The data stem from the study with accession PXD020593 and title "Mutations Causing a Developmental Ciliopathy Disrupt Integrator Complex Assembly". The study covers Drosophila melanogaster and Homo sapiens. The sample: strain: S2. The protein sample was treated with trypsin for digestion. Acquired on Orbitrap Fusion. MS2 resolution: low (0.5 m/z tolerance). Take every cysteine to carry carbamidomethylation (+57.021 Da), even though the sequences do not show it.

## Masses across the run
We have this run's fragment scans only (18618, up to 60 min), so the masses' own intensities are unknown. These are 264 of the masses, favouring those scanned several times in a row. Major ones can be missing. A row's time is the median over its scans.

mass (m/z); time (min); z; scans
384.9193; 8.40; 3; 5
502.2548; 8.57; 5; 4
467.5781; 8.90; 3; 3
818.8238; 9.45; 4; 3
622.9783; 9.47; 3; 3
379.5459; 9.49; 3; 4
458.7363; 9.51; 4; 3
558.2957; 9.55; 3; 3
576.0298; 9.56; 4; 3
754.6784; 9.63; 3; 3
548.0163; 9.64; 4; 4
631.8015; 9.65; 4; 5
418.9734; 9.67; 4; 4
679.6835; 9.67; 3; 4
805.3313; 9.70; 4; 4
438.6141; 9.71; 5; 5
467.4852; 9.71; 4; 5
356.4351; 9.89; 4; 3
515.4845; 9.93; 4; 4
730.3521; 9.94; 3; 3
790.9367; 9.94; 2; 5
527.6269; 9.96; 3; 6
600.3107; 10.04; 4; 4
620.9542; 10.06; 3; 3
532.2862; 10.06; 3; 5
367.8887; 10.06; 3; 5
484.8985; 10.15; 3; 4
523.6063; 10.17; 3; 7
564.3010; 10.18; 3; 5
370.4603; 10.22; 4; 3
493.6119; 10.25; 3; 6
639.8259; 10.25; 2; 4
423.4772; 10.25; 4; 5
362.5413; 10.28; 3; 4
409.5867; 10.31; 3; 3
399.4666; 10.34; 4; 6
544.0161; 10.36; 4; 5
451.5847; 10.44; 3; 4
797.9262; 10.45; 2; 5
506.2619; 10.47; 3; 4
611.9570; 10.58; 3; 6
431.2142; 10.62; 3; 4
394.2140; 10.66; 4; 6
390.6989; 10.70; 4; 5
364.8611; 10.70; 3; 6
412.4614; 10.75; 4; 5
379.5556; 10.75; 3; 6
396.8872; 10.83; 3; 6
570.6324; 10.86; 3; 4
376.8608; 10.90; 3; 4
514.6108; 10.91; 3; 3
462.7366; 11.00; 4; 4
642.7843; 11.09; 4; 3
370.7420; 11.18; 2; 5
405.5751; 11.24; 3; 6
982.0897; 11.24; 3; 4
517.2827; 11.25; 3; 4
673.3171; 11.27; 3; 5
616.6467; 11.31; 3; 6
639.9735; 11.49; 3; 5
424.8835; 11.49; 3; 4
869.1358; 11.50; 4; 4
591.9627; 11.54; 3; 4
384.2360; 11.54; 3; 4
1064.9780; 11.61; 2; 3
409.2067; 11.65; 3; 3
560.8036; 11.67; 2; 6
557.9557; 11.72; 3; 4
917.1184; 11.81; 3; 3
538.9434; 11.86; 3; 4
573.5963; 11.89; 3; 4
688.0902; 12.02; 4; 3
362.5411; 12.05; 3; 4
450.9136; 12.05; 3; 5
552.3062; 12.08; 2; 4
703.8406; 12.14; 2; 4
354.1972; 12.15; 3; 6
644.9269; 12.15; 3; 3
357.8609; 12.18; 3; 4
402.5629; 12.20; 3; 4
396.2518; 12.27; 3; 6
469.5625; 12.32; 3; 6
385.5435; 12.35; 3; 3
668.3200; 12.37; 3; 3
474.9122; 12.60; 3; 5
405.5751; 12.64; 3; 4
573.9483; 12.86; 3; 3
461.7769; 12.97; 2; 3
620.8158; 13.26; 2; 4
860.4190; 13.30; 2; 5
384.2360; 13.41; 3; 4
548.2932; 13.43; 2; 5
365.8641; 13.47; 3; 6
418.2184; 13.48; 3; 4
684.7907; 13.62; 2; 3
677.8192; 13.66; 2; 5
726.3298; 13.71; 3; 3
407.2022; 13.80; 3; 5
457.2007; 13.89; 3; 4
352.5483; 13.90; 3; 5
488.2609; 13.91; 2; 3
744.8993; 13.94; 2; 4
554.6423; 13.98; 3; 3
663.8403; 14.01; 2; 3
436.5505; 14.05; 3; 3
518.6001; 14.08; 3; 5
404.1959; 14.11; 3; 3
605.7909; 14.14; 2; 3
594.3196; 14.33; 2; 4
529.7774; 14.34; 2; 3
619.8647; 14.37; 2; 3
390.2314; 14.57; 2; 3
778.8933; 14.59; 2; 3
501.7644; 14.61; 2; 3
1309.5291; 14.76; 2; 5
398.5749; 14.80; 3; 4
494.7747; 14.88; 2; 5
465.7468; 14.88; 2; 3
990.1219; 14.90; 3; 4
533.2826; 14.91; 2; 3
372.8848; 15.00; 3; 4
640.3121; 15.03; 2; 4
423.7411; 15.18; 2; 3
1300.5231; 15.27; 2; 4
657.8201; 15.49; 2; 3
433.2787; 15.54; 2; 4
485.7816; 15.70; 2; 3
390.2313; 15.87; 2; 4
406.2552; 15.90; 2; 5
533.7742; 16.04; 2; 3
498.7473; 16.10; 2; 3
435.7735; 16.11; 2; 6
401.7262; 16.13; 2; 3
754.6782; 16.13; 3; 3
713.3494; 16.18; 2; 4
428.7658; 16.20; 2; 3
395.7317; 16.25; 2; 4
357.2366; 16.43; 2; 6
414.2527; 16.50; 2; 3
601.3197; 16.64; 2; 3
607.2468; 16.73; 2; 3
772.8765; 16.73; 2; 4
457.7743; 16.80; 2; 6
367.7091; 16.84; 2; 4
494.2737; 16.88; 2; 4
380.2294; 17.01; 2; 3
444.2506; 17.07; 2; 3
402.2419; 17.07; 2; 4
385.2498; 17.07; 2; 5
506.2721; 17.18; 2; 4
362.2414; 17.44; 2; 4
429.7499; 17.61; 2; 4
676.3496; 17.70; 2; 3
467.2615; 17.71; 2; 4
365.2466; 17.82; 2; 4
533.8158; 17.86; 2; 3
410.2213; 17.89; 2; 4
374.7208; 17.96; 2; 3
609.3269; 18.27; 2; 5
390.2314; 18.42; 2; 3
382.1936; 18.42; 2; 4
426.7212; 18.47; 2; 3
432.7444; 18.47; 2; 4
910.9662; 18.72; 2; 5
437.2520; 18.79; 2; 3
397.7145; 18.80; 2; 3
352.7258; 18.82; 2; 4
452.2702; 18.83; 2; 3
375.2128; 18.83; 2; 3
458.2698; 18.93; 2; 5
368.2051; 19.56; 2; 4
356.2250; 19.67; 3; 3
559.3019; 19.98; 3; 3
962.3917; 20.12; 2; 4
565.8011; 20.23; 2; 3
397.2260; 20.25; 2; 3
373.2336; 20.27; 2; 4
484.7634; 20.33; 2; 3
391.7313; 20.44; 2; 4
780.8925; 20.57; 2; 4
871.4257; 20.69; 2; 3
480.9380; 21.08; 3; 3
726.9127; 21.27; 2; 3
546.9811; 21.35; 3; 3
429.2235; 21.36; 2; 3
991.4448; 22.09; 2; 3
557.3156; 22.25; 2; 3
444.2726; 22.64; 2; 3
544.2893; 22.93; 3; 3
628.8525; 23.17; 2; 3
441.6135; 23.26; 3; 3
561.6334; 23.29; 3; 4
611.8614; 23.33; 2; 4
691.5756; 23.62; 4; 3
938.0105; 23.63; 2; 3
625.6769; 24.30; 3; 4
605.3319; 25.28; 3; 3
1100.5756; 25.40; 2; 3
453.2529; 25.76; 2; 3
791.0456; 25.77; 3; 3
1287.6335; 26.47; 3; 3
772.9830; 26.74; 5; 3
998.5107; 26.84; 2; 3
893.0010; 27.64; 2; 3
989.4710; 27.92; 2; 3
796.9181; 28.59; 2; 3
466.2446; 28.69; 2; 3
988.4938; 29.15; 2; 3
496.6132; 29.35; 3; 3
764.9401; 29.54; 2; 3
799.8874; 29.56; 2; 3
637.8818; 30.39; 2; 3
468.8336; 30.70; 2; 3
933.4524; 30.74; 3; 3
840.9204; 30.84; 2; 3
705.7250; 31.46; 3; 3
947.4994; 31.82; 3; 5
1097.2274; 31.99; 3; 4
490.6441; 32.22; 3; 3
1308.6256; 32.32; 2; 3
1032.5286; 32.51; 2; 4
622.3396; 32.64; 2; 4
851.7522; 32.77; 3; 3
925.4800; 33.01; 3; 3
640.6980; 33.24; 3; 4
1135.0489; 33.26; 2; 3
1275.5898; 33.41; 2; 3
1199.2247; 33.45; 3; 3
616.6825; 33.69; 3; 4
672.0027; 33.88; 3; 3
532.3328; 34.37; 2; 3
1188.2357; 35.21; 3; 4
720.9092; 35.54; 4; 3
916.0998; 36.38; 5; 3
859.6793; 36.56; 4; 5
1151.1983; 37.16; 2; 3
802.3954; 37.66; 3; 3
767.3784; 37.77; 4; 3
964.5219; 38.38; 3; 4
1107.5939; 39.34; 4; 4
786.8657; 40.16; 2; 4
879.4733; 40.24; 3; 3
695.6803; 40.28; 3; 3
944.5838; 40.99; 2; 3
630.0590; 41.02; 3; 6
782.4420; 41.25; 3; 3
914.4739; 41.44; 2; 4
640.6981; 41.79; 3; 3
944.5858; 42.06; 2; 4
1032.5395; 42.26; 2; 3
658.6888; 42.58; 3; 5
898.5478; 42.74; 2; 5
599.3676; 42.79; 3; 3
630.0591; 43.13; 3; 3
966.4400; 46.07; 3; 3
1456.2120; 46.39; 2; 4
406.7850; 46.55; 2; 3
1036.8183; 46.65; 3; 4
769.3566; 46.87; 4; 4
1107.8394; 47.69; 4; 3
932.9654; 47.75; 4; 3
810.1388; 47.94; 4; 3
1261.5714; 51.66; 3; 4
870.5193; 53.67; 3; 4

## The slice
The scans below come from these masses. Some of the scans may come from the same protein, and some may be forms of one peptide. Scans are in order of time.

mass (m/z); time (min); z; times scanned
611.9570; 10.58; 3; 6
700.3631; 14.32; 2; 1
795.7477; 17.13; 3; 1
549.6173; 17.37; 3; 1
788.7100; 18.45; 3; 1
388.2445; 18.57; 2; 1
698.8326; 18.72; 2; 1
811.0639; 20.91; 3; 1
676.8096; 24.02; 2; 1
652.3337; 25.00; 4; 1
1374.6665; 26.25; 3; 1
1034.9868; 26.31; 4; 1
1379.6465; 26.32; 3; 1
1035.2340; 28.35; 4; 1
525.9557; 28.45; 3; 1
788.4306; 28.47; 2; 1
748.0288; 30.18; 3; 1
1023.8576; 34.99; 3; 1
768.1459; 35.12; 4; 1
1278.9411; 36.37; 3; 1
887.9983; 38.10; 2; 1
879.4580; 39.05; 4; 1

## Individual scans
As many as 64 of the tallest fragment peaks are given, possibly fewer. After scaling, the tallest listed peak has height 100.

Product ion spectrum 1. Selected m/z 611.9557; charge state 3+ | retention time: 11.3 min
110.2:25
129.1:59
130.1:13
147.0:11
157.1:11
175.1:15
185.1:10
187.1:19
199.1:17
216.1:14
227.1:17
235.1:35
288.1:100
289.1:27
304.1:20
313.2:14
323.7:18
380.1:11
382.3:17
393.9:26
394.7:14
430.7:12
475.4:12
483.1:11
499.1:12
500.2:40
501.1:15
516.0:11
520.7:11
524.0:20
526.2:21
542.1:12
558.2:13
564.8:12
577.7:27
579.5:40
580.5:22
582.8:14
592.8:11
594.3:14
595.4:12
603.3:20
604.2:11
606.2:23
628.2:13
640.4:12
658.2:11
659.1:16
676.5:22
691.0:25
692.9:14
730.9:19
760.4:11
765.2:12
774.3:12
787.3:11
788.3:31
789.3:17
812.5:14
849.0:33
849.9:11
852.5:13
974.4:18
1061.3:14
Proposed peptide: HPSKPEPSGECQPDLR
Certainty: confident, 99%
From: Chromatin assembly factor 1 p55 subunit (Caf1-55, Q24572)
Peak labels: 175.1 = y1, 288.1 = y2, 500.2 = y4, 628.2 = y5, 788.3 = y6, 974.4 = y8, 579.5 = y10^2+, 692.9 = y12^2+, 849.0 = y15^2+, 235.1 = b2, 430.7 = b8^2+, 524.0 = b10^2+, 774.3 = b14^2+, 157.1 = y1-H2O, 304.1 = b3-H2O, 606.2 = prec-H2O^3+, 501.1 = y4 13C, 789.3 = y6 13C

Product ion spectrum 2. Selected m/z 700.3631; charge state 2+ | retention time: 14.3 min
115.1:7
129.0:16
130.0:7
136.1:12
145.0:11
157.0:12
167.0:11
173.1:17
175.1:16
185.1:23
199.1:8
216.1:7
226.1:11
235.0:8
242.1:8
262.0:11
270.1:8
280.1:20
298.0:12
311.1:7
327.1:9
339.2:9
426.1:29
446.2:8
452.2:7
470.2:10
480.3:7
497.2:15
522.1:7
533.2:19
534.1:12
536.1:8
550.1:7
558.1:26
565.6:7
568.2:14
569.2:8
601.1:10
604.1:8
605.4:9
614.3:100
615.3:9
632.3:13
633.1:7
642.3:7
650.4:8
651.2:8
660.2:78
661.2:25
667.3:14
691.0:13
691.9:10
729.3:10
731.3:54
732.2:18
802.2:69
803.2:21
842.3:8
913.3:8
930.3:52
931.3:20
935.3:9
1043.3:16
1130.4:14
Proposed peptide: TAPSLQAAPSATER
Certainty: confident, 99%
From: a variant or close relative of LD04521p (Mps1, Q9VEH1)
Peak labels: 175.1 = y1, 660.2 = y6, 731.3 = y7, 802.2 = y8, 930.3 = y9, 1043.3 = y10, 522.1 = y10^2+, 1130.4 = y11, 565.6 = y11^2+, 614.3 = y12^2+, 173.1 = b2, 270.1 = b3, 470.2 = b5, 157.0 = y1-H2O, 642.3 = y6-H2O, 913.3 = y9-NH3, 339.2 = b4-H2O, 452.2 = b5-H2O, 145.0 = a2, 242.1 = a3, 661.2 = y6 13C, 732.2 = y7 13C, 803.2 = y8 13C, 931.3 = y9 13C

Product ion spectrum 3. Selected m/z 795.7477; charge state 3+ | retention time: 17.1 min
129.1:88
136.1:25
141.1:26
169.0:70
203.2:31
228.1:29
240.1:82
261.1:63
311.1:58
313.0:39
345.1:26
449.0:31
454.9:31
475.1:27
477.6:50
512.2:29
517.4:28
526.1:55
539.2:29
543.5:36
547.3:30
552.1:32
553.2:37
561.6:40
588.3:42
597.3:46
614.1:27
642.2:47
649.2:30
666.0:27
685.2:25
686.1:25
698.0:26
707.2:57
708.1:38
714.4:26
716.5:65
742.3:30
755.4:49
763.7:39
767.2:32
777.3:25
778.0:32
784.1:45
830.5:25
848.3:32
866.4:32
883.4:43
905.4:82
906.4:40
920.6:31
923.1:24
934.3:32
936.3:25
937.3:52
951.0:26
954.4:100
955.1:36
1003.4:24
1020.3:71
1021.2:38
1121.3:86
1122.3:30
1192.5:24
Proposed peptide: QAIKDEVVAPAAATN(+0.98)GGTNTTINK
Certainty: probable, 90%
From: Pre-mRNA-splicing regulator female-lethal(2)D (fl(2)d, Q9Y091)
Peak labels: 261.1 = y2, 475.1 = y4, 848.3 = y8, 905.4 = y9, 1020.3 = y10, 1121.3 = y11, 1192.5 = y12, 716.5 = y15^2+, 313.0 = b3, 685.2 = b6, 883.4 = b8, 954.4 = b9, 477.6 = b9^2+, 526.1 = b10^2+, 597.3 = b12^2+, 539.2 = b5-NH3, 936.3 = b9-H2O, 906.4 = y9 13C, 1021.2 = y10 13C, 1122.3 = y11 13C

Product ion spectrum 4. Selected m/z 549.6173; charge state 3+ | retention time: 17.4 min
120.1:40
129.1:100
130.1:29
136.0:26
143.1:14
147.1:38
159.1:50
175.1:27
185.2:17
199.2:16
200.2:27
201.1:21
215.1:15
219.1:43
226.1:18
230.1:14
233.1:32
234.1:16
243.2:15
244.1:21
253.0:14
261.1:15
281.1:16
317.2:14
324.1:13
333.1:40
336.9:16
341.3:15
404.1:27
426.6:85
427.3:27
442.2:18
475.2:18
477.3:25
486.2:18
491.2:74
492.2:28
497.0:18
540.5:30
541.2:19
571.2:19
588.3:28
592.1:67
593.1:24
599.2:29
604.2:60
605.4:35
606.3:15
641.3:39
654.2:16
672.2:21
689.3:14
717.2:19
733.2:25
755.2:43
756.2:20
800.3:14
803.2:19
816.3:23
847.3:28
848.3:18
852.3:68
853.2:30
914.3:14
Proposed peptide: AKLEETQNELSAWK
Certainty: confident, 99%
From: Pre-mRNA-splicing regulator female-lethal(2)D (fl(2)d, Q9Y091)
Peak labels: 147.1 = y1, 333.1 = y2, 404.1 = y3, 491.2 = y4, 604.2 = y5, 733.2 = y6, 847.3 = y7, 200.2 = b2, 442.2 = b4, 571.2 = b5, 672.2 = b6, 336.9 = b6^2+, 800.3 = b7, 914.3 = b8, 129.1 = y1-H2O, 654.2 = b6-H2O, 159.1 = immonium W, 492.2 = y4 13C, 848.3 = y7 13C

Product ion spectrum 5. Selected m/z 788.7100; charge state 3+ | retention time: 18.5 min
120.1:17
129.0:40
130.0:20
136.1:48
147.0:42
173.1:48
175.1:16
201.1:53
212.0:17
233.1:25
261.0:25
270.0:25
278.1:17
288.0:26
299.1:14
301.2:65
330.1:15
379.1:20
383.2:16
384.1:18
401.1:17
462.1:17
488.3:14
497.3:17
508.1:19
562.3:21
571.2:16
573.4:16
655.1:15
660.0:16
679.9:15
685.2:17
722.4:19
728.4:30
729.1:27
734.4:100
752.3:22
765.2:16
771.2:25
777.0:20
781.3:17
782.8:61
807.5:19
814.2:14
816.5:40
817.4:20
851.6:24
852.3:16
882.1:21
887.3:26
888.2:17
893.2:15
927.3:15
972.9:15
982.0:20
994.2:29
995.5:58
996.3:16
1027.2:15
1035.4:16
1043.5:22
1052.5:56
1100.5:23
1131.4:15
Proposed peptide: YPNSEAAQLATSHTQSAVETMK
Certainty: confident, 99%
From: ATP-dependent RNA helicase (cg9143, Q6NQY9)
Peak labels: 147.0 = y1, 278.1 = y2, 379.1 = y3, 508.1 = y4, 765.2 = y7, 383.2 = y7^2+, 893.2 = y8, 994.2 = y9, 1131.4 = y10, 752.3 = y14^2+, 816.5 = y15^2+, 852.3 = y16^2+, 887.3 = y17^2+, 995.5 = y19^2+, 1052.5 = y20^2+, 734.4 = y21^3+, 261.0 = b2, 462.1 = b4, 129.0 = y1-H2O, 233.1 = a2, 782.8 = prec-H2O^3+, 136.1 = immonium Y

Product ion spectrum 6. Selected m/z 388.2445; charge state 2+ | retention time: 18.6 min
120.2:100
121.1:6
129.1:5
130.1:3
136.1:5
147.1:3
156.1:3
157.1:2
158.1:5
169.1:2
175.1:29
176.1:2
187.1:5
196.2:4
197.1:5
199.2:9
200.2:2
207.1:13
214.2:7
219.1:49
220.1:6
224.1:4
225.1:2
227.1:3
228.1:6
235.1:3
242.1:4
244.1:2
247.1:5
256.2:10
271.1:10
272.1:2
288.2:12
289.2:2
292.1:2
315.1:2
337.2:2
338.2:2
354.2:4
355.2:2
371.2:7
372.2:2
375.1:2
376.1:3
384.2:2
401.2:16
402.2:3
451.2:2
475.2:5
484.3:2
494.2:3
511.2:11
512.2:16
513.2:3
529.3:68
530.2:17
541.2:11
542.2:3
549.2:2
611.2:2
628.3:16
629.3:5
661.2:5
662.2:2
Proposed peptide: FVALVAR
Certainty: probable, 85%
Could also be: none of these (unlikely, 15%)
From: E3 ubiquitin-protein ligase Godzilla (gzl, Q9VI20)
Peak labels: 175.1 = y1, 529.3 = y5, 628.3 = y6, 247.1 = b2, 158.1 = y1-NH3, 228.1 = y2-H2O, 511.2 = y5-H2O, 219.1 = a2, 512.2 = b5-H2O or y5-NH3, 629.3 = y6 13C

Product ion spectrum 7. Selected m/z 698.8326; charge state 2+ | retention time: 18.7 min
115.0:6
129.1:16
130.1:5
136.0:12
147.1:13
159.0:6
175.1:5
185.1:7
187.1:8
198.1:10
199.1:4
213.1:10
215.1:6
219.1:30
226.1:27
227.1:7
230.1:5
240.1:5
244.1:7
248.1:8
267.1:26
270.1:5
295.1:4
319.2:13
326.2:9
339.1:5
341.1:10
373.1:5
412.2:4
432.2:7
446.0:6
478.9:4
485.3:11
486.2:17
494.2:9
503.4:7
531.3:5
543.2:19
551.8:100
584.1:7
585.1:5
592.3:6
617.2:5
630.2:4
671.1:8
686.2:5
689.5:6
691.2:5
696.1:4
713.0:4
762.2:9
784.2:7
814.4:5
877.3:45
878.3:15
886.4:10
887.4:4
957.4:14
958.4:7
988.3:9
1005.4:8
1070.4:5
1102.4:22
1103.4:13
Proposed peptide: YMPQN(+0.98)ACVIATK
Certainty: probable, 95%
From: Chromatin assembly factor 1 p55 subunit (Caf1-55, Q24572)
Peak labels: 147.1 = y1, 248.1 = y2, 319.2 = y3, 432.2 = y4, 531.3 = y5, 691.2 = y6, 762.2 = y7, 877.3 = y8, 1005.4 = y9, 1102.4 = y10, 551.8 = y10^2+, 295.1 = b2, 230.1 = y2-H2O, 988.3 = y9-NH3, 494.2 = y9-H2O^2+, 267.1 = a2, 878.3 = y8 13C, 1103.4 = y10 13C

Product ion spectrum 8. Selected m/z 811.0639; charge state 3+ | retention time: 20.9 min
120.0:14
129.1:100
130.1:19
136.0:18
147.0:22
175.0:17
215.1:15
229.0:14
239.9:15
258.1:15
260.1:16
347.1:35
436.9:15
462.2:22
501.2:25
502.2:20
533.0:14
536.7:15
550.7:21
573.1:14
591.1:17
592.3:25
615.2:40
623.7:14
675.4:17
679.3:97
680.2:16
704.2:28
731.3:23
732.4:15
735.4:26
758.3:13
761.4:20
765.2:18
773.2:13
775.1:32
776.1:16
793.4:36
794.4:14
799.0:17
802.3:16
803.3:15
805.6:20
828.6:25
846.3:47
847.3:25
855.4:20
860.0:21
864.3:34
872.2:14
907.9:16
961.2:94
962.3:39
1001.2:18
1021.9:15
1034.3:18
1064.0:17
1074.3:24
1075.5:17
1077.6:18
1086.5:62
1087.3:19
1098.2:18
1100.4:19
Proposed peptide: MKENNRVEVEQLDAAIEDAEK
Certainty: confident, 99%
From: 26S proteasome non-ATPase regulatory subunit 6 (Rpn7, Q9V3G7)
Peak labels: 147.0 = y1, 347.1 = y3, 462.2 = y4, 591.1 = y5, 704.2 = y6, 775.1 = y7, 846.3 = y8, 961.2 = y9, 1074.3 = y10, 907.9 = y16^2+, 1021.9 = y18^2+, 1086.5 = y19^2+, 260.1 = b2, 773.2 = b6, 872.2 = b7, 436.9 = b7^2+, 1001.2 = b8, 501.2 = b8^2+, 1100.4 = b9, 550.7 = b9^2+, 615.2 = b10^2+, 679.3 = b11^2+, 793.4 = b13^2+, 864.3 = b15^2+, 129.1 = y1-H2O, 258.1 = y2-H2O, 573.1 = y5-H2O, 758.3 = y7-NH3, 855.4 = b15-H2O^2+ or b7-NH3, 776.1 = y7 13C, 847.3 = y8 13C, 962.3 = y9 13C, 1075.5 = y10 13C

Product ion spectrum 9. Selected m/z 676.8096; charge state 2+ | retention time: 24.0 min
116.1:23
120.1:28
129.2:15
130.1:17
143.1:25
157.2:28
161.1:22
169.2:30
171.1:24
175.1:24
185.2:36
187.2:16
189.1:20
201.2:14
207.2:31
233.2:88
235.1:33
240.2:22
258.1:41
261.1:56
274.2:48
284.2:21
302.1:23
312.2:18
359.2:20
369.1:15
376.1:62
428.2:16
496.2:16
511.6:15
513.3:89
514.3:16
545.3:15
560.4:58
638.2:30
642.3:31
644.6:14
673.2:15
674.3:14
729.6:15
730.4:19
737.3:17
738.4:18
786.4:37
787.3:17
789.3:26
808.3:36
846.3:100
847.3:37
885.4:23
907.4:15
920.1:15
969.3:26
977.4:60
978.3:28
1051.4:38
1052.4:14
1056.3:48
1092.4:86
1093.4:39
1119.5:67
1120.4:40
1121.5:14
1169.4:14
Proposed peptide: DWGSVAVSMGDTK
Certainty: probable, 90%
From: Exosome complex component RRP45 (Rrp45, Q8T4A9)
Peak labels: 638.2 = y6, 737.3 = y7, 369.1 = y7^2+, 808.3 = y8, 907.4 = y9, 1051.4 = y11, 302.1 = b2, 359.2 = b3, 545.3 = b5, 284.2 = b2-H2O, 428.2 = b4-H2O, 274.2 = a2, 1052.4 = y11 13C

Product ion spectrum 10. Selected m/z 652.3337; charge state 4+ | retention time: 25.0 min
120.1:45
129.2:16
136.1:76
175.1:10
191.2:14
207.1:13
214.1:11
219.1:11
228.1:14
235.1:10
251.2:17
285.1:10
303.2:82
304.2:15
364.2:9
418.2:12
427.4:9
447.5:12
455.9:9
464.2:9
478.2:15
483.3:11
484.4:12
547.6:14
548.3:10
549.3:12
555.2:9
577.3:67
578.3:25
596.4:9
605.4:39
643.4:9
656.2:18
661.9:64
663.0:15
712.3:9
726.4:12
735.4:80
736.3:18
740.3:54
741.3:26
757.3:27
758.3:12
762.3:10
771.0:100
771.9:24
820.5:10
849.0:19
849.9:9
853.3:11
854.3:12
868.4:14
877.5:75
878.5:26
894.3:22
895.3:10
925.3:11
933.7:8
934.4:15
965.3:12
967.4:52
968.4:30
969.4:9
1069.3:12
Proposed peptide: IHLNVYLGGVAFLDEAHTTHDQR
Certainty: confident, 99%
From: Exosome complex component RRP45 (Rrp45, Q8T4A9)
Peak labels: 175.1 = y1, 303.2 = y2, 555.2 = y4, 656.2 = y5, 757.3 = y6, 894.3 = y7, 965.3 = y8, 483.3 = y8^2+, 605.4 = y10^2+, 661.9 = y11^2+, 735.4 = y12^2+, 771.0 = y13^2+, 820.5 = y14^2+, 849.0 = y15^2+, 877.5 = y16^2+, 934.4 = y17^2+, 251.2 = b2, 364.2 = b3, 478.2 = b4, 577.3 = b5, 740.3 = b6, 853.3 = b7, 427.4 = b7^2+, 455.9 = b8^2+, 967.4 = b9, 484.4 = b9^2+, 285.1 = y2-H2O, 120.1 = immonium F, 136.1 = immonium Y, 578.3 = b5 13C, 741.3 = b6 13C, 758.3 = y6 13C, 895.3 = y7 13C, 968.4 = b9 13C

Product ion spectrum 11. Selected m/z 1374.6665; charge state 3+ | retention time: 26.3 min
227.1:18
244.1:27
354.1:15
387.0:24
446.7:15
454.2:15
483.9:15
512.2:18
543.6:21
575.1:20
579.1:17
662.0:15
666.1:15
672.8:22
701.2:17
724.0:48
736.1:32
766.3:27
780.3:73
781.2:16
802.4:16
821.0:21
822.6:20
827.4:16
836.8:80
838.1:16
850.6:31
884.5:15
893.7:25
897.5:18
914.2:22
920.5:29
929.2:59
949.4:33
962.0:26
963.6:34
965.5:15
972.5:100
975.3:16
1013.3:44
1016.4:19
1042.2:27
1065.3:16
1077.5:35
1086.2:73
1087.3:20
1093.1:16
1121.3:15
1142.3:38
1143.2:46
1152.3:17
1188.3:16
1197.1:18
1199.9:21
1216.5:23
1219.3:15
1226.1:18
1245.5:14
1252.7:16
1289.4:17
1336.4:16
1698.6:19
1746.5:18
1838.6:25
Proposed peptide: LILGTHTSDEQNHLLIASVQLPSEDAQFDGSHYDNEK
Certainty: probable, 90%
From: Chromatin assembly factor 1 p55 subunit (Caf1-55, Q24572)
Peak labels: 446.7 = y7^2+, 949.4 = y8, 1838.6 = y16, 227.1 = b2, 736.1 = b7, 724.0 = b13^2+, 780.3 = b14^2+, 836.8 = b15^2+, 893.7 = b16^2+, 929.2 = b17^2+, 972.5 = b18^2+, 1086.2 = b20^2+, 1142.3 = b21^2+, 1152.3 = b32^3+, 1216.5 = y22-H2O^2+, 963.6 = b18-H2O^2+

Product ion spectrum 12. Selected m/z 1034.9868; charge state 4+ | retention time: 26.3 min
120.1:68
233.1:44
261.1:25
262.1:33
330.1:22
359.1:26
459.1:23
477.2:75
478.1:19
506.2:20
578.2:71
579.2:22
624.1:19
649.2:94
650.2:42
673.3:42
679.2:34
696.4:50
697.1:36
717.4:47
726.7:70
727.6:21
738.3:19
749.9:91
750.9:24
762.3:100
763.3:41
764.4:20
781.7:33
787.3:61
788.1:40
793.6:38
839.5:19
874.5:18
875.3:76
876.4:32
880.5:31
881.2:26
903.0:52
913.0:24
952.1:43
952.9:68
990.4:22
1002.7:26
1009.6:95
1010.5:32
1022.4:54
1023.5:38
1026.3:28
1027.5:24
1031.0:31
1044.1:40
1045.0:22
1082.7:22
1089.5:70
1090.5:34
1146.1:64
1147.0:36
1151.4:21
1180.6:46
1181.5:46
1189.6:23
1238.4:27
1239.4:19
Proposed peptide: NNNTSKPSHTVDAHTAEVNCLSFNPYSEFILATGSADK
Certainty: confident, 99%
From: Chromatin assembly factor 1 p55 subunit (Caf1-55, Q24572)
Peak labels: 262.1 = y2, 477.2 = y5, 578.2 = y6, 649.2 = y7, 762.3 = y8, 875.3 = y9, 1022.4 = y10, 1151.4 = y11, 1238.4 = y12, 749.9 = y14^2+, 330.1 = b6^2+, 903.0 = b17^2+, 1009.6 = b19^2+, 673.3 = b19^3+, 1089.5 = b20^2+, 726.7 = b20^3+, 1146.1 = b21^2+, 1189.6 = b22^2+, 793.6 = b22^3+, 913.0 = b25^3+, 459.1 = y5-H2O, 738.3 = b7-H2O, 880.5 = y16^2+ or b24^3+, 1180.6 = b11 or b22-H2O^2+, 120.1 = immonium F, 478.1 = y5 13C, 579.2 = y6 13C, 650.2 = y7 13C, 763.3 = y8 13C, 876.4 = y9 13C, 1023.5 = y10 13C, 1239.4 = y12 13C

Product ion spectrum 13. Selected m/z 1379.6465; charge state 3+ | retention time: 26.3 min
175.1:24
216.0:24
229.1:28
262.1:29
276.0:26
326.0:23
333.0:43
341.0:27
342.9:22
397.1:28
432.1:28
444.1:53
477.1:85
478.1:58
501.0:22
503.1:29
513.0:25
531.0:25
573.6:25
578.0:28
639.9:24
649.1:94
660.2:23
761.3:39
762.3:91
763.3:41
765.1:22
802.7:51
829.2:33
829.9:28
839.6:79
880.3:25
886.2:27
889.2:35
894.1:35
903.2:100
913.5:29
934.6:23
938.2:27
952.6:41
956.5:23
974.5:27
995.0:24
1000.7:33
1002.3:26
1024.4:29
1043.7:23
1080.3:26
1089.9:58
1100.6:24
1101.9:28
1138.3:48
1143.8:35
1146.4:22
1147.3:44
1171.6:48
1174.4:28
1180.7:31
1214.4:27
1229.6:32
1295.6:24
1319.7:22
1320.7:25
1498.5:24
The same neutral mass as scan 12, in a different charge state and at about the same time. Recurring here: scan 12's b20^2+, b21^2+, y2, y5, y6, y7 and y8.
Proposed peptide: NNNTSKPSHTVDAHTAEVNCLSFNPYSEFILATGSADK
Certainty: confident, 99%
From: Chromatin assembly factor 1 p55 subunit (Caf1-55, Q24572)
Peak labels: 262.1 = y2, 333.0 = y3, 477.1 = y5, 578.0 = y6, 649.1 = y7, 762.3 = y8, 1498.5 = y14, 229.1 = b2, 342.9 = b3, 444.1 = b4, 531.0 = b5, 1295.6 = b12, 802.7 = b15^2+, 952.6 = b18^2+, 1089.9 = b20^2+, 1146.4 = b21^2+, 326.0 = b3-NH3, 503.1 = a5, 880.3 = y16^2+ or b24^3+, 763.3 = y8 13C

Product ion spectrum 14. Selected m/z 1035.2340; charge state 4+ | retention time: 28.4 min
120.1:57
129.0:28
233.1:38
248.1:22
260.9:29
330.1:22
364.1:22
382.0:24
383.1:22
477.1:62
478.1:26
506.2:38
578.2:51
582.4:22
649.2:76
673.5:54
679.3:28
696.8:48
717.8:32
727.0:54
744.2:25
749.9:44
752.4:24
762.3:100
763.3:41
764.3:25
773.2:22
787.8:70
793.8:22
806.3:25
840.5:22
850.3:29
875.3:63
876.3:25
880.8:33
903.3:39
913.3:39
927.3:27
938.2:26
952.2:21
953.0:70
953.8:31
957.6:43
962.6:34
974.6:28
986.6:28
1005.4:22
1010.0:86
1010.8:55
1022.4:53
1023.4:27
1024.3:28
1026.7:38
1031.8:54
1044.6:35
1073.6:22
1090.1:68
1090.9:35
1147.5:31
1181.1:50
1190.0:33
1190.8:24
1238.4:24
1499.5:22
Proposed peptide: NN(+0.98)NTSKPSHTVDAHTAEVNCLSFNPYSEFILATGSADK
Certainty: unlikely, 20%
Could also be: NNNTSKPSHTVDAHTAEVN(+0.98)CLSFNPYSEFILATGSADK (unlikely, 20%); NNN(+0.98)TSKPSHTVDAHTAEVNCLSFNPYSEFILATGSADK (unlikely, 20%); N(+0.98)NNTSKPSHTVDAHTAEVNCLSFNPYSEFILATGSADK (unlikely, 10%); none of these (unlikely, 30%)
Localization is not certain.
From: Chromatin assembly factor 1 p55 subunit (Caf1-55, Q24572), if the peptide is right
Peak labels, taking the likeliest candidate: 477.1 = y5, 578.2 = y6, 649.2 = y7, 762.3 = y8, 875.3 = y9, 1022.4 = y10, 1238.4 = y12, 749.9 = y14^2+, 986.6 = y27^3+, 903.3 = b17^2+, 953.0 = b18^2+, 1010.0 = b19^2+, 673.5 = b19^3+, 1090.1 = b20^2+, 727.0 = b20^3+, 1190.0 = b22^2+, 793.8 = b22^3+, 913.3 = b25^3+, 129.0 = y1-H2O, 1005.4 = y10-NH3, 880.8 = b24^3+ or y16^2+, 120.1 = immonium F, 478.1 = y5 13C, 763.3 = y8 13C, 876.3 = y9 13C, 1023.4 = y10 13C

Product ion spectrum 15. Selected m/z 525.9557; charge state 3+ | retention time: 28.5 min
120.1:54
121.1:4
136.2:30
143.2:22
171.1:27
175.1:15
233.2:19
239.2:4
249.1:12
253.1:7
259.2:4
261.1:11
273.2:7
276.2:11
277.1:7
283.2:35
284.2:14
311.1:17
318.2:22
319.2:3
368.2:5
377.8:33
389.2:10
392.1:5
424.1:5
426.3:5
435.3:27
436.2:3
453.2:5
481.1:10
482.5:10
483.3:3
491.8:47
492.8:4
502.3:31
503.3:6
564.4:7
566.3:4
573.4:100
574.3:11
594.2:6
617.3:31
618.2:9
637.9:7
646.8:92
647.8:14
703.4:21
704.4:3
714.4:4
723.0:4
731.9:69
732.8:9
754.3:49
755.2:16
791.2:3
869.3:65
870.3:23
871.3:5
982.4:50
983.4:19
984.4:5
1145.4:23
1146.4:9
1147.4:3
Proposed peptide: LGLFYLDHDLITR
Certainty: confident, 99%
From: 26S proteasome non-ATPase regulatory subunit 6 (Rpn7, Q9V3G7)
Peak labels: 175.1 = y1, 276.2 = y2, 389.2 = y3, 502.3 = y4, 617.3 = y5, 754.3 = y6, 377.8 = y6^2+, 869.3 = y7, 435.3 = y7^2+, 982.4 = y8, 491.8 = y8^2+, 1145.4 = y9, 573.4 = y9^2+, 646.8 = y10^2+, 703.4 = y11^2+, 731.9 = y12^2+, 171.1 = b2, 259.2 = y2-NH3, 426.3 = y7-H2O^2+, 564.4 = y9-H2O^2+, 637.9 = y10-H2O^2+, 723.0 = y12-H2O^2+, 143.2 = a2, 566.3 = a5, 120.1 = immonium F, 136.2 = immonium Y, 503.3 = y4 13C, 618.2 = y5 13C, 755.2 = y6 13C, 870.3 = y7 13C, 983.4 = y8 13C, 1146.4 = y9 13C

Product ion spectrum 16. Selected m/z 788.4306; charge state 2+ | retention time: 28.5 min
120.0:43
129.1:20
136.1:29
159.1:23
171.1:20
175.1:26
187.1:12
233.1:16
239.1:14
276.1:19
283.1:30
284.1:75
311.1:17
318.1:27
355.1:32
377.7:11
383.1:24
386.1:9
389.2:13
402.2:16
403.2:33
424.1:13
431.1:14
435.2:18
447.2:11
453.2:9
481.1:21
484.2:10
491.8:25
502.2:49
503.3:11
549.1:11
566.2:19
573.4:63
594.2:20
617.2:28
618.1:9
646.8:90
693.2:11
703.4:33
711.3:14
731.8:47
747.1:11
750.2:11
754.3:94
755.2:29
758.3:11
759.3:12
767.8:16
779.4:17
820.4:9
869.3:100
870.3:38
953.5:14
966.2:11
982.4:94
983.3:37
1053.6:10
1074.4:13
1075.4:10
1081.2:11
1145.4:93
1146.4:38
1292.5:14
The same neutral mass as scan 15, at another charge and at about the same time. Shared peaks include scan 15's y7^2+, y8, y8^2+, y9, y9^2+, y10^2+, y11^2+ and y12^2+.
Proposed peptide: LGLFYLDHDLITR
Certainty: confident, 99%
From: 26S proteasome non-ATPase regulatory subunit 6 (Rpn7, Q9V3G7)
Peak labels: 175.1 = y1, 276.1 = y2, 389.2 = y3, 502.2 = y4, 617.2 = y5, 754.3 = y6, 377.7 = y6^2+, 869.3 = y7, 435.2 = y7^2+, 982.4 = y8, 491.8 = y8^2+, 1145.4 = y9, 573.4 = y9^2+, 1292.5 = y10, 646.8 = y10^2+, 703.4 = y11^2+, 731.8 = y12^2+, 171.1 = b2, 284.1 = b3, 431.1 = b4, 594.2 = b5, 1074.4 = b9, 484.2 = y4-H2O, 403.2 = a4, 566.2 = a5, 779.4 = prec-H2O^2+, 120.0 = immonium F, 136.1 = immonium Y, 503.3 = y4 13C, 618.1 = y5 13C, 755.2 = y6 13C, 870.3 = y7 13C, 983.3 = y8 13C, 1075.4 = b9 13C, 1146.4 = y9 13C

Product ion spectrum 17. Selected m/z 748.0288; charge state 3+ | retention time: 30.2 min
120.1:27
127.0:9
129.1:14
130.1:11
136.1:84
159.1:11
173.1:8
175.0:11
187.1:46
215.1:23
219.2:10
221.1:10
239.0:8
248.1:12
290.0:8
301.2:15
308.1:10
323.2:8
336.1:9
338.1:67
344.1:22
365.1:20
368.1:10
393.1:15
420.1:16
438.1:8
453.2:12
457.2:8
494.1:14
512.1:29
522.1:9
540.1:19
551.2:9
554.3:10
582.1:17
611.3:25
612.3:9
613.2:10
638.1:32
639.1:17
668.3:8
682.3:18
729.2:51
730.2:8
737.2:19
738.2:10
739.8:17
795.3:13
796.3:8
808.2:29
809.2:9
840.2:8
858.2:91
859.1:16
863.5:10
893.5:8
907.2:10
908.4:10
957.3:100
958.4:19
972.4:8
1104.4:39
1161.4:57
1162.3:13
Against scan 9, this peptide measures about 889.46 Da heavier. Recurring here: scan 9's y6, y7, y8 and y9.
Proposed peptide: DVELTFGKDWGSVAVSMGDTK
Certainty: confident, 99%
From: Exosome complex component RRP45 (Rrp45, Q8T4A9)
Peak labels: 248.1 = y2, 420.1 = y4, 551.2 = y5, 638.1 = y6, 737.2 = y7, 808.2 = y8, 907.2 = y9, 893.5 = y17^2+, 215.1 = b2, 344.1 = b3, 457.2 = b4, 129.1 = y1-H2O, 540.1 = b5-H2O, 187.1 = a2, 120.1 = immonium F, 159.1 = immonium W, 639.1 = y6 13C, 738.2 = y7 13C, 809.2 = y8 13C

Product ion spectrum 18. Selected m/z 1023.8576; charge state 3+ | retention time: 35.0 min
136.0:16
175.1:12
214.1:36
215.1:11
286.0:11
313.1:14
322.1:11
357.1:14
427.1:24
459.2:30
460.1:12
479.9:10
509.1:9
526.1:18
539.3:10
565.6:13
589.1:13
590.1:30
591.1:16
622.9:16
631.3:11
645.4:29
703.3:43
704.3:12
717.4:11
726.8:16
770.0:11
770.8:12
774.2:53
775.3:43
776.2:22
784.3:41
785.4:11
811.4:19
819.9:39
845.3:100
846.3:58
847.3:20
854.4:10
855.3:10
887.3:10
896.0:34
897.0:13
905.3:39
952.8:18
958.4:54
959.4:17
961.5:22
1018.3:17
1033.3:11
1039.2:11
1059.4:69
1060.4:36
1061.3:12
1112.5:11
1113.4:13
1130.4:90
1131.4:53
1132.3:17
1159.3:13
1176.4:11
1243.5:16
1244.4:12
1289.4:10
Proposed peptide: VNVNVLNHDGNLYDASTIATLAALMHFR
Certainty: confident, 99%
From: Exosome complex component RRP45 (Rrp45, Q8T4A9)
Peak labels: 175.1 = y1, 322.1 = y2, 459.2 = y3, 590.1 = y4, 703.3 = y5, 774.2 = y6, 845.3 = y7, 958.4 = y8, 1059.4 = y9, 1130.4 = y10, 1243.5 = y11, 1033.3 = y19^2+, 952.8 = y26^3+, 214.1 = b2, 313.1 = b3, 427.1 = b4, 526.1 = b5, 1176.4 = b11, 1289.4 = b12, 645.4 = b12^2+, 726.8 = b13^2+, 784.3 = b14^2+, 819.9 = b15^2+, 509.1 = b5-NH3, 854.4 = b16-H2O^2+, 961.5 = b18-H2O^2+, 1113.4 = b21^2+ or y10-NH3, 1159.3 = y21^2+ or b11-NH3, 136.0 = immonium Y, 460.1 = y3 13C, 704.3 = y5 13C, 846.3 = y7 13C, 959.4 = y8 13C, 1060.4 = y9 13C, 1131.4 = y10 13C, 1244.4 = y11 13C

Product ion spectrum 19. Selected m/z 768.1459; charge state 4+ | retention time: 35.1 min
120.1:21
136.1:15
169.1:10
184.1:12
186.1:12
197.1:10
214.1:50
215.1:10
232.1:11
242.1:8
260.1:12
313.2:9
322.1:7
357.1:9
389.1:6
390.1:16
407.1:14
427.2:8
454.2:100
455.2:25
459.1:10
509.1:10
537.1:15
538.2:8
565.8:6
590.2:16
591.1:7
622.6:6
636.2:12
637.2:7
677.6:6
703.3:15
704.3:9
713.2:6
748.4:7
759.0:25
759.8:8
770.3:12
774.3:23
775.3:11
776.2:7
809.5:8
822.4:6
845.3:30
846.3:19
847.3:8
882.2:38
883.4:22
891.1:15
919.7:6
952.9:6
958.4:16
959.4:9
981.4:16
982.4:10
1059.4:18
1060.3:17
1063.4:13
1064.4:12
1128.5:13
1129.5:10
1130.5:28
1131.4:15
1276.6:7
The same neutral mass as scan 18, in a different charge state and at about the same time. Recurring here: that scan's y4, y5, y6, y7, y8, y9, y10 and y26^3+.
Proposed peptide: VNVNVLNHDGNLYDASTIATLAALMHFR
Certainty: confident, 99%
From: Exosome complex component RRP45 (Rrp45, Q8T4A9)
Peak labels: 322.1 = y2, 459.1 = y3, 590.2 = y4, 703.3 = y5, 774.3 = y6, 845.3 = y7, 958.4 = y8, 1059.4 = y9, 1130.5 = y10, 565.8 = y10^2+, 809.5 = y15^2+, 891.1 = y16^2+, 919.7 = y25^3+, 952.9 = y26^3+, 214.1 = b2, 313.2 = b3, 427.2 = b4, 197.1 = b2-NH3, 509.1 = b5-NH3, 186.1 = a2, 120.1 = immonium F, 136.1 = immonium Y, 591.1 = y4 13C, 775.3 = y6 13C, 846.3 = y7 13C, 959.4 = y8 13C, 1131.4 = y10 13C

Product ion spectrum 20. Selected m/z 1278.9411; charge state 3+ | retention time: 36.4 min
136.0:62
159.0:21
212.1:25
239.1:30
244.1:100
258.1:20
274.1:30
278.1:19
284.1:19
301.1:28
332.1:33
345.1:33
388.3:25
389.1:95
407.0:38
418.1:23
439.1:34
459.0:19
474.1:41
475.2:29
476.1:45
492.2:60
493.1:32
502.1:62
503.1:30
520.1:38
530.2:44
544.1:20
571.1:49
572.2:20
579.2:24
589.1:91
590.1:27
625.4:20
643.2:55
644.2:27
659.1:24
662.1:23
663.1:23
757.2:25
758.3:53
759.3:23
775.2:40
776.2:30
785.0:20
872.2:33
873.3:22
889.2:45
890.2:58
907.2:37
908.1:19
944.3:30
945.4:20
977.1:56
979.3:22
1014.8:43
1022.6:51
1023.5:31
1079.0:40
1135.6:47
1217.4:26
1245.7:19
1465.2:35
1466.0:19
Proposed peptide: EGYGLSWNPNLNGYLLSASDDHTICLWDINATPK
Certainty: probable, 90%
From: Chromatin assembly factor 1 p55 subunit (Caf1-55, Q24572)
Peak labels: 244.1 = y2, 345.1 = y3, 530.2 = y5, 643.2 = y6, 758.3 = y7, 944.3 = y8, 1217.4 = y10, 785.0 = y13^2+, 979.3 = y17^2+, 1022.6 = y18^2+, 1079.0 = y19^2+, 1135.6 = y20^2+, 1245.7 = y22^2+, 1465.2 = y26^2+, 1014.8 = y27^3+, 407.0 = b4, 520.1 = b5, 907.2 = b8, 389.1 = b4-H2O, 502.1 = b5-H2O, 589.1 = b6-H2O, 775.2 = b7-H2O, 579.2 = a6, 136.0 = immonium Y, 159.0 = immonium W, 590.1 = b6-H2O 13C, 644.2 = y6 13C, 759.3 = y7 13C, 908.1 = b8 13C, 945.4 = y8 13C

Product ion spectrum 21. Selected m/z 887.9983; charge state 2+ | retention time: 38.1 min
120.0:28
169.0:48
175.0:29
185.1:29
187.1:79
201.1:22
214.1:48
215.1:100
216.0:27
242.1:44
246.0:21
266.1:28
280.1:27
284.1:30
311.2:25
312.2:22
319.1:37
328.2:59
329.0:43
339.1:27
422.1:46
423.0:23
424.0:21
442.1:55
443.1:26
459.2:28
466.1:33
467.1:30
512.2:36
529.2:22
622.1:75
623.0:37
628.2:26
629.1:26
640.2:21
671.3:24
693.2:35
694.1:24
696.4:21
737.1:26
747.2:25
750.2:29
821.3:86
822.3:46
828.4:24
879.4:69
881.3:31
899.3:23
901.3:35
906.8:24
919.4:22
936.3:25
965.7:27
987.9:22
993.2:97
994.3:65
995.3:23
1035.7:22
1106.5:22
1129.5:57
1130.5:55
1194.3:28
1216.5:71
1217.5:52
Proposed peptide: QLSMVSPLQVILFGSR
Certainty: confident, 99%
From: Dosage compensation regulator mle (mle, P24785)
Peak labels: 175.0 = y1, 319.1 = y3, 466.1 = y4, 919.4 = y8, 1129.5 = y10, 1216.5 = y11, 242.1 = b2, 311.2 = b3-H2O, 442.1 = b4-H2O, 628.2 = b6-H2O, 214.1 = a2, 120.0 = immonium F, 1217.5 = y11 13C

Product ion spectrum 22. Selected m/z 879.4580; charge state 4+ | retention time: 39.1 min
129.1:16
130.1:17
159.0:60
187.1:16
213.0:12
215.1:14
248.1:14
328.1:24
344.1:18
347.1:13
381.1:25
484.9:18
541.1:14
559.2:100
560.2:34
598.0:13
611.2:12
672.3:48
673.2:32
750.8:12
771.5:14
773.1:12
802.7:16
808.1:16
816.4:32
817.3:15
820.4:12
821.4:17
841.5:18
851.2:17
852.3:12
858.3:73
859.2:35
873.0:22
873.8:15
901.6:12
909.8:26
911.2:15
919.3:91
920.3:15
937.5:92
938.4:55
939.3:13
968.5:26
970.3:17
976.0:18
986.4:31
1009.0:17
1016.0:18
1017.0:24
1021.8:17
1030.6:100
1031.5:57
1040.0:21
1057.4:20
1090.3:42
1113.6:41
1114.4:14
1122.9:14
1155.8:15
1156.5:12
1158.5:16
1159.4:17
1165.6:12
Proposed peptide: KNTPFLYDLVMTHALEWPSLTAQWLPDVTK
Certainty: confident, 99%
From: Chromatin assembly factor 1 p55 subunit (Caf1-55, Q24572)
Peak labels: 248.1 = y2, 347.1 = y3, 559.2 = y5, 672.3 = y6, 858.3 = y7, 986.4 = y8, 1057.4 = y9, 1158.5 = y10, 821.4 = y14^2+, 344.1 = b3, 816.4 = b14^2+, 873.0 = b15^2+, 937.5 = b16^2+, 1030.6 = b17^2+, 541.1 = y5-H2O, 968.5 = y8-H2O, 1113.6 = b19-H2O^2+, 215.1 = a2, 159.0 = immonium W, 560.2 = y5 13C, 859.2 = y7 13C

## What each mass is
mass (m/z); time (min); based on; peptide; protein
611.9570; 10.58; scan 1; HPSKPEPSGECQPDLR; Caf1-55
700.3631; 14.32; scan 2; TAPSLQAAPSATER; a variant or close relative of Mps1
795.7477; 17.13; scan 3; QAIKDEVVAPAAATN(+0.98)GGTNTTINK; fl(2)d
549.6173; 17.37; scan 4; AKLEETQNELSAWK; fl(2)d
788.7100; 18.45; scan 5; YPNSEAAQLATSHTQSAVETMK; ATP-dependent RNA helicase (Q6NQY9)
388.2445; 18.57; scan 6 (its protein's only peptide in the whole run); FVALVAR; gzl (rests on one peptide)
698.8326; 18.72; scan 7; YMPQN(+0.98)ACVIATK; Caf1-55
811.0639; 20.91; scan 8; MKENNRVEVEQLDAAIEDAEK; Rpn7
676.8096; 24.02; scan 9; DWGSVAVSMGDTK; Rrp45
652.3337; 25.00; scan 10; IHLNVYLGGVAFLDEAHTTHDQR; Rrp45
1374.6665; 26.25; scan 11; LILGTHTSDEQNHLLIASVQLPSEDAQFDGSHYDNEK; Caf1-55
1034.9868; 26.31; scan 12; NNNTSKPSHTVDAHTAEVNCLSFNPYSEFILATGSADK; Caf1-55
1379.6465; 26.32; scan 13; NNNTSKPSHTVDAHTAEVNCLSFNPYSEFILATGSADK; Caf1-55
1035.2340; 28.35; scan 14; NN(+0.98)NTSKPSHTVDAHTAEVNCLSFNPYSEFILATGSADK (only a guess); Caf1-55, if the peptide is right
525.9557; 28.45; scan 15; LGLFYLDHDLITR; Rpn7
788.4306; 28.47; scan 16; LGLFYLDHDLITR; Rpn7
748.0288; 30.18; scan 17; DVELTFGKDWGSVAVSMGDTK; Rrp45
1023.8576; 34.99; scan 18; VNVNVLNHDGNLYDASTIATLAALMHFR; Rrp45
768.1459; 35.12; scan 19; VNVNVLNHDGNLYDASTIATLAALMHFR; Rrp45
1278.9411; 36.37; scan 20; EGYGLSWNPNLNGYLLSASDDHTICLWDINATPK; Caf1-55
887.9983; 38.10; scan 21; QLSMVSPLQVILFGSR; mle
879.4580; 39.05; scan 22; KNTPFLYDLVMTHALEWPSLTAQWLPDVTK; Caf1-55

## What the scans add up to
- Scans 1, 7, 11, 12, 13, 20 and 22: 6 peptides of Chromatin assembly factor 1 p55 subunit (Caf1-55, Q24572). These scans cover residues 30-59, 70-106, 136-147, 161-176, 183-216 and 263-300 of its 430 residues. Scan 14 may belong here too.
- Scans 3 and 4: 2 peptides of Pre-mRNA-splicing regulator female-lethal(2)D (fl(2)d, Q9Y091). These scans cover residues 196-209 and 311-334 of its 536 residues.
- Scans 8, 15 and 16: 2 peptides of 26S proteasome non-ATPase regulatory subunit 6 (Rpn7, Q9V3G7). These scans cover residues 73-93 and 147-159 of its 389 residues.
- Scans 9, 10, 17, 18 and 19: 4 peptides of Exosome complex component RRP45 (Rrp45, Q8T4A9). These scans cover residues 40-60, 82-104 and 140-167 of its 412 residues.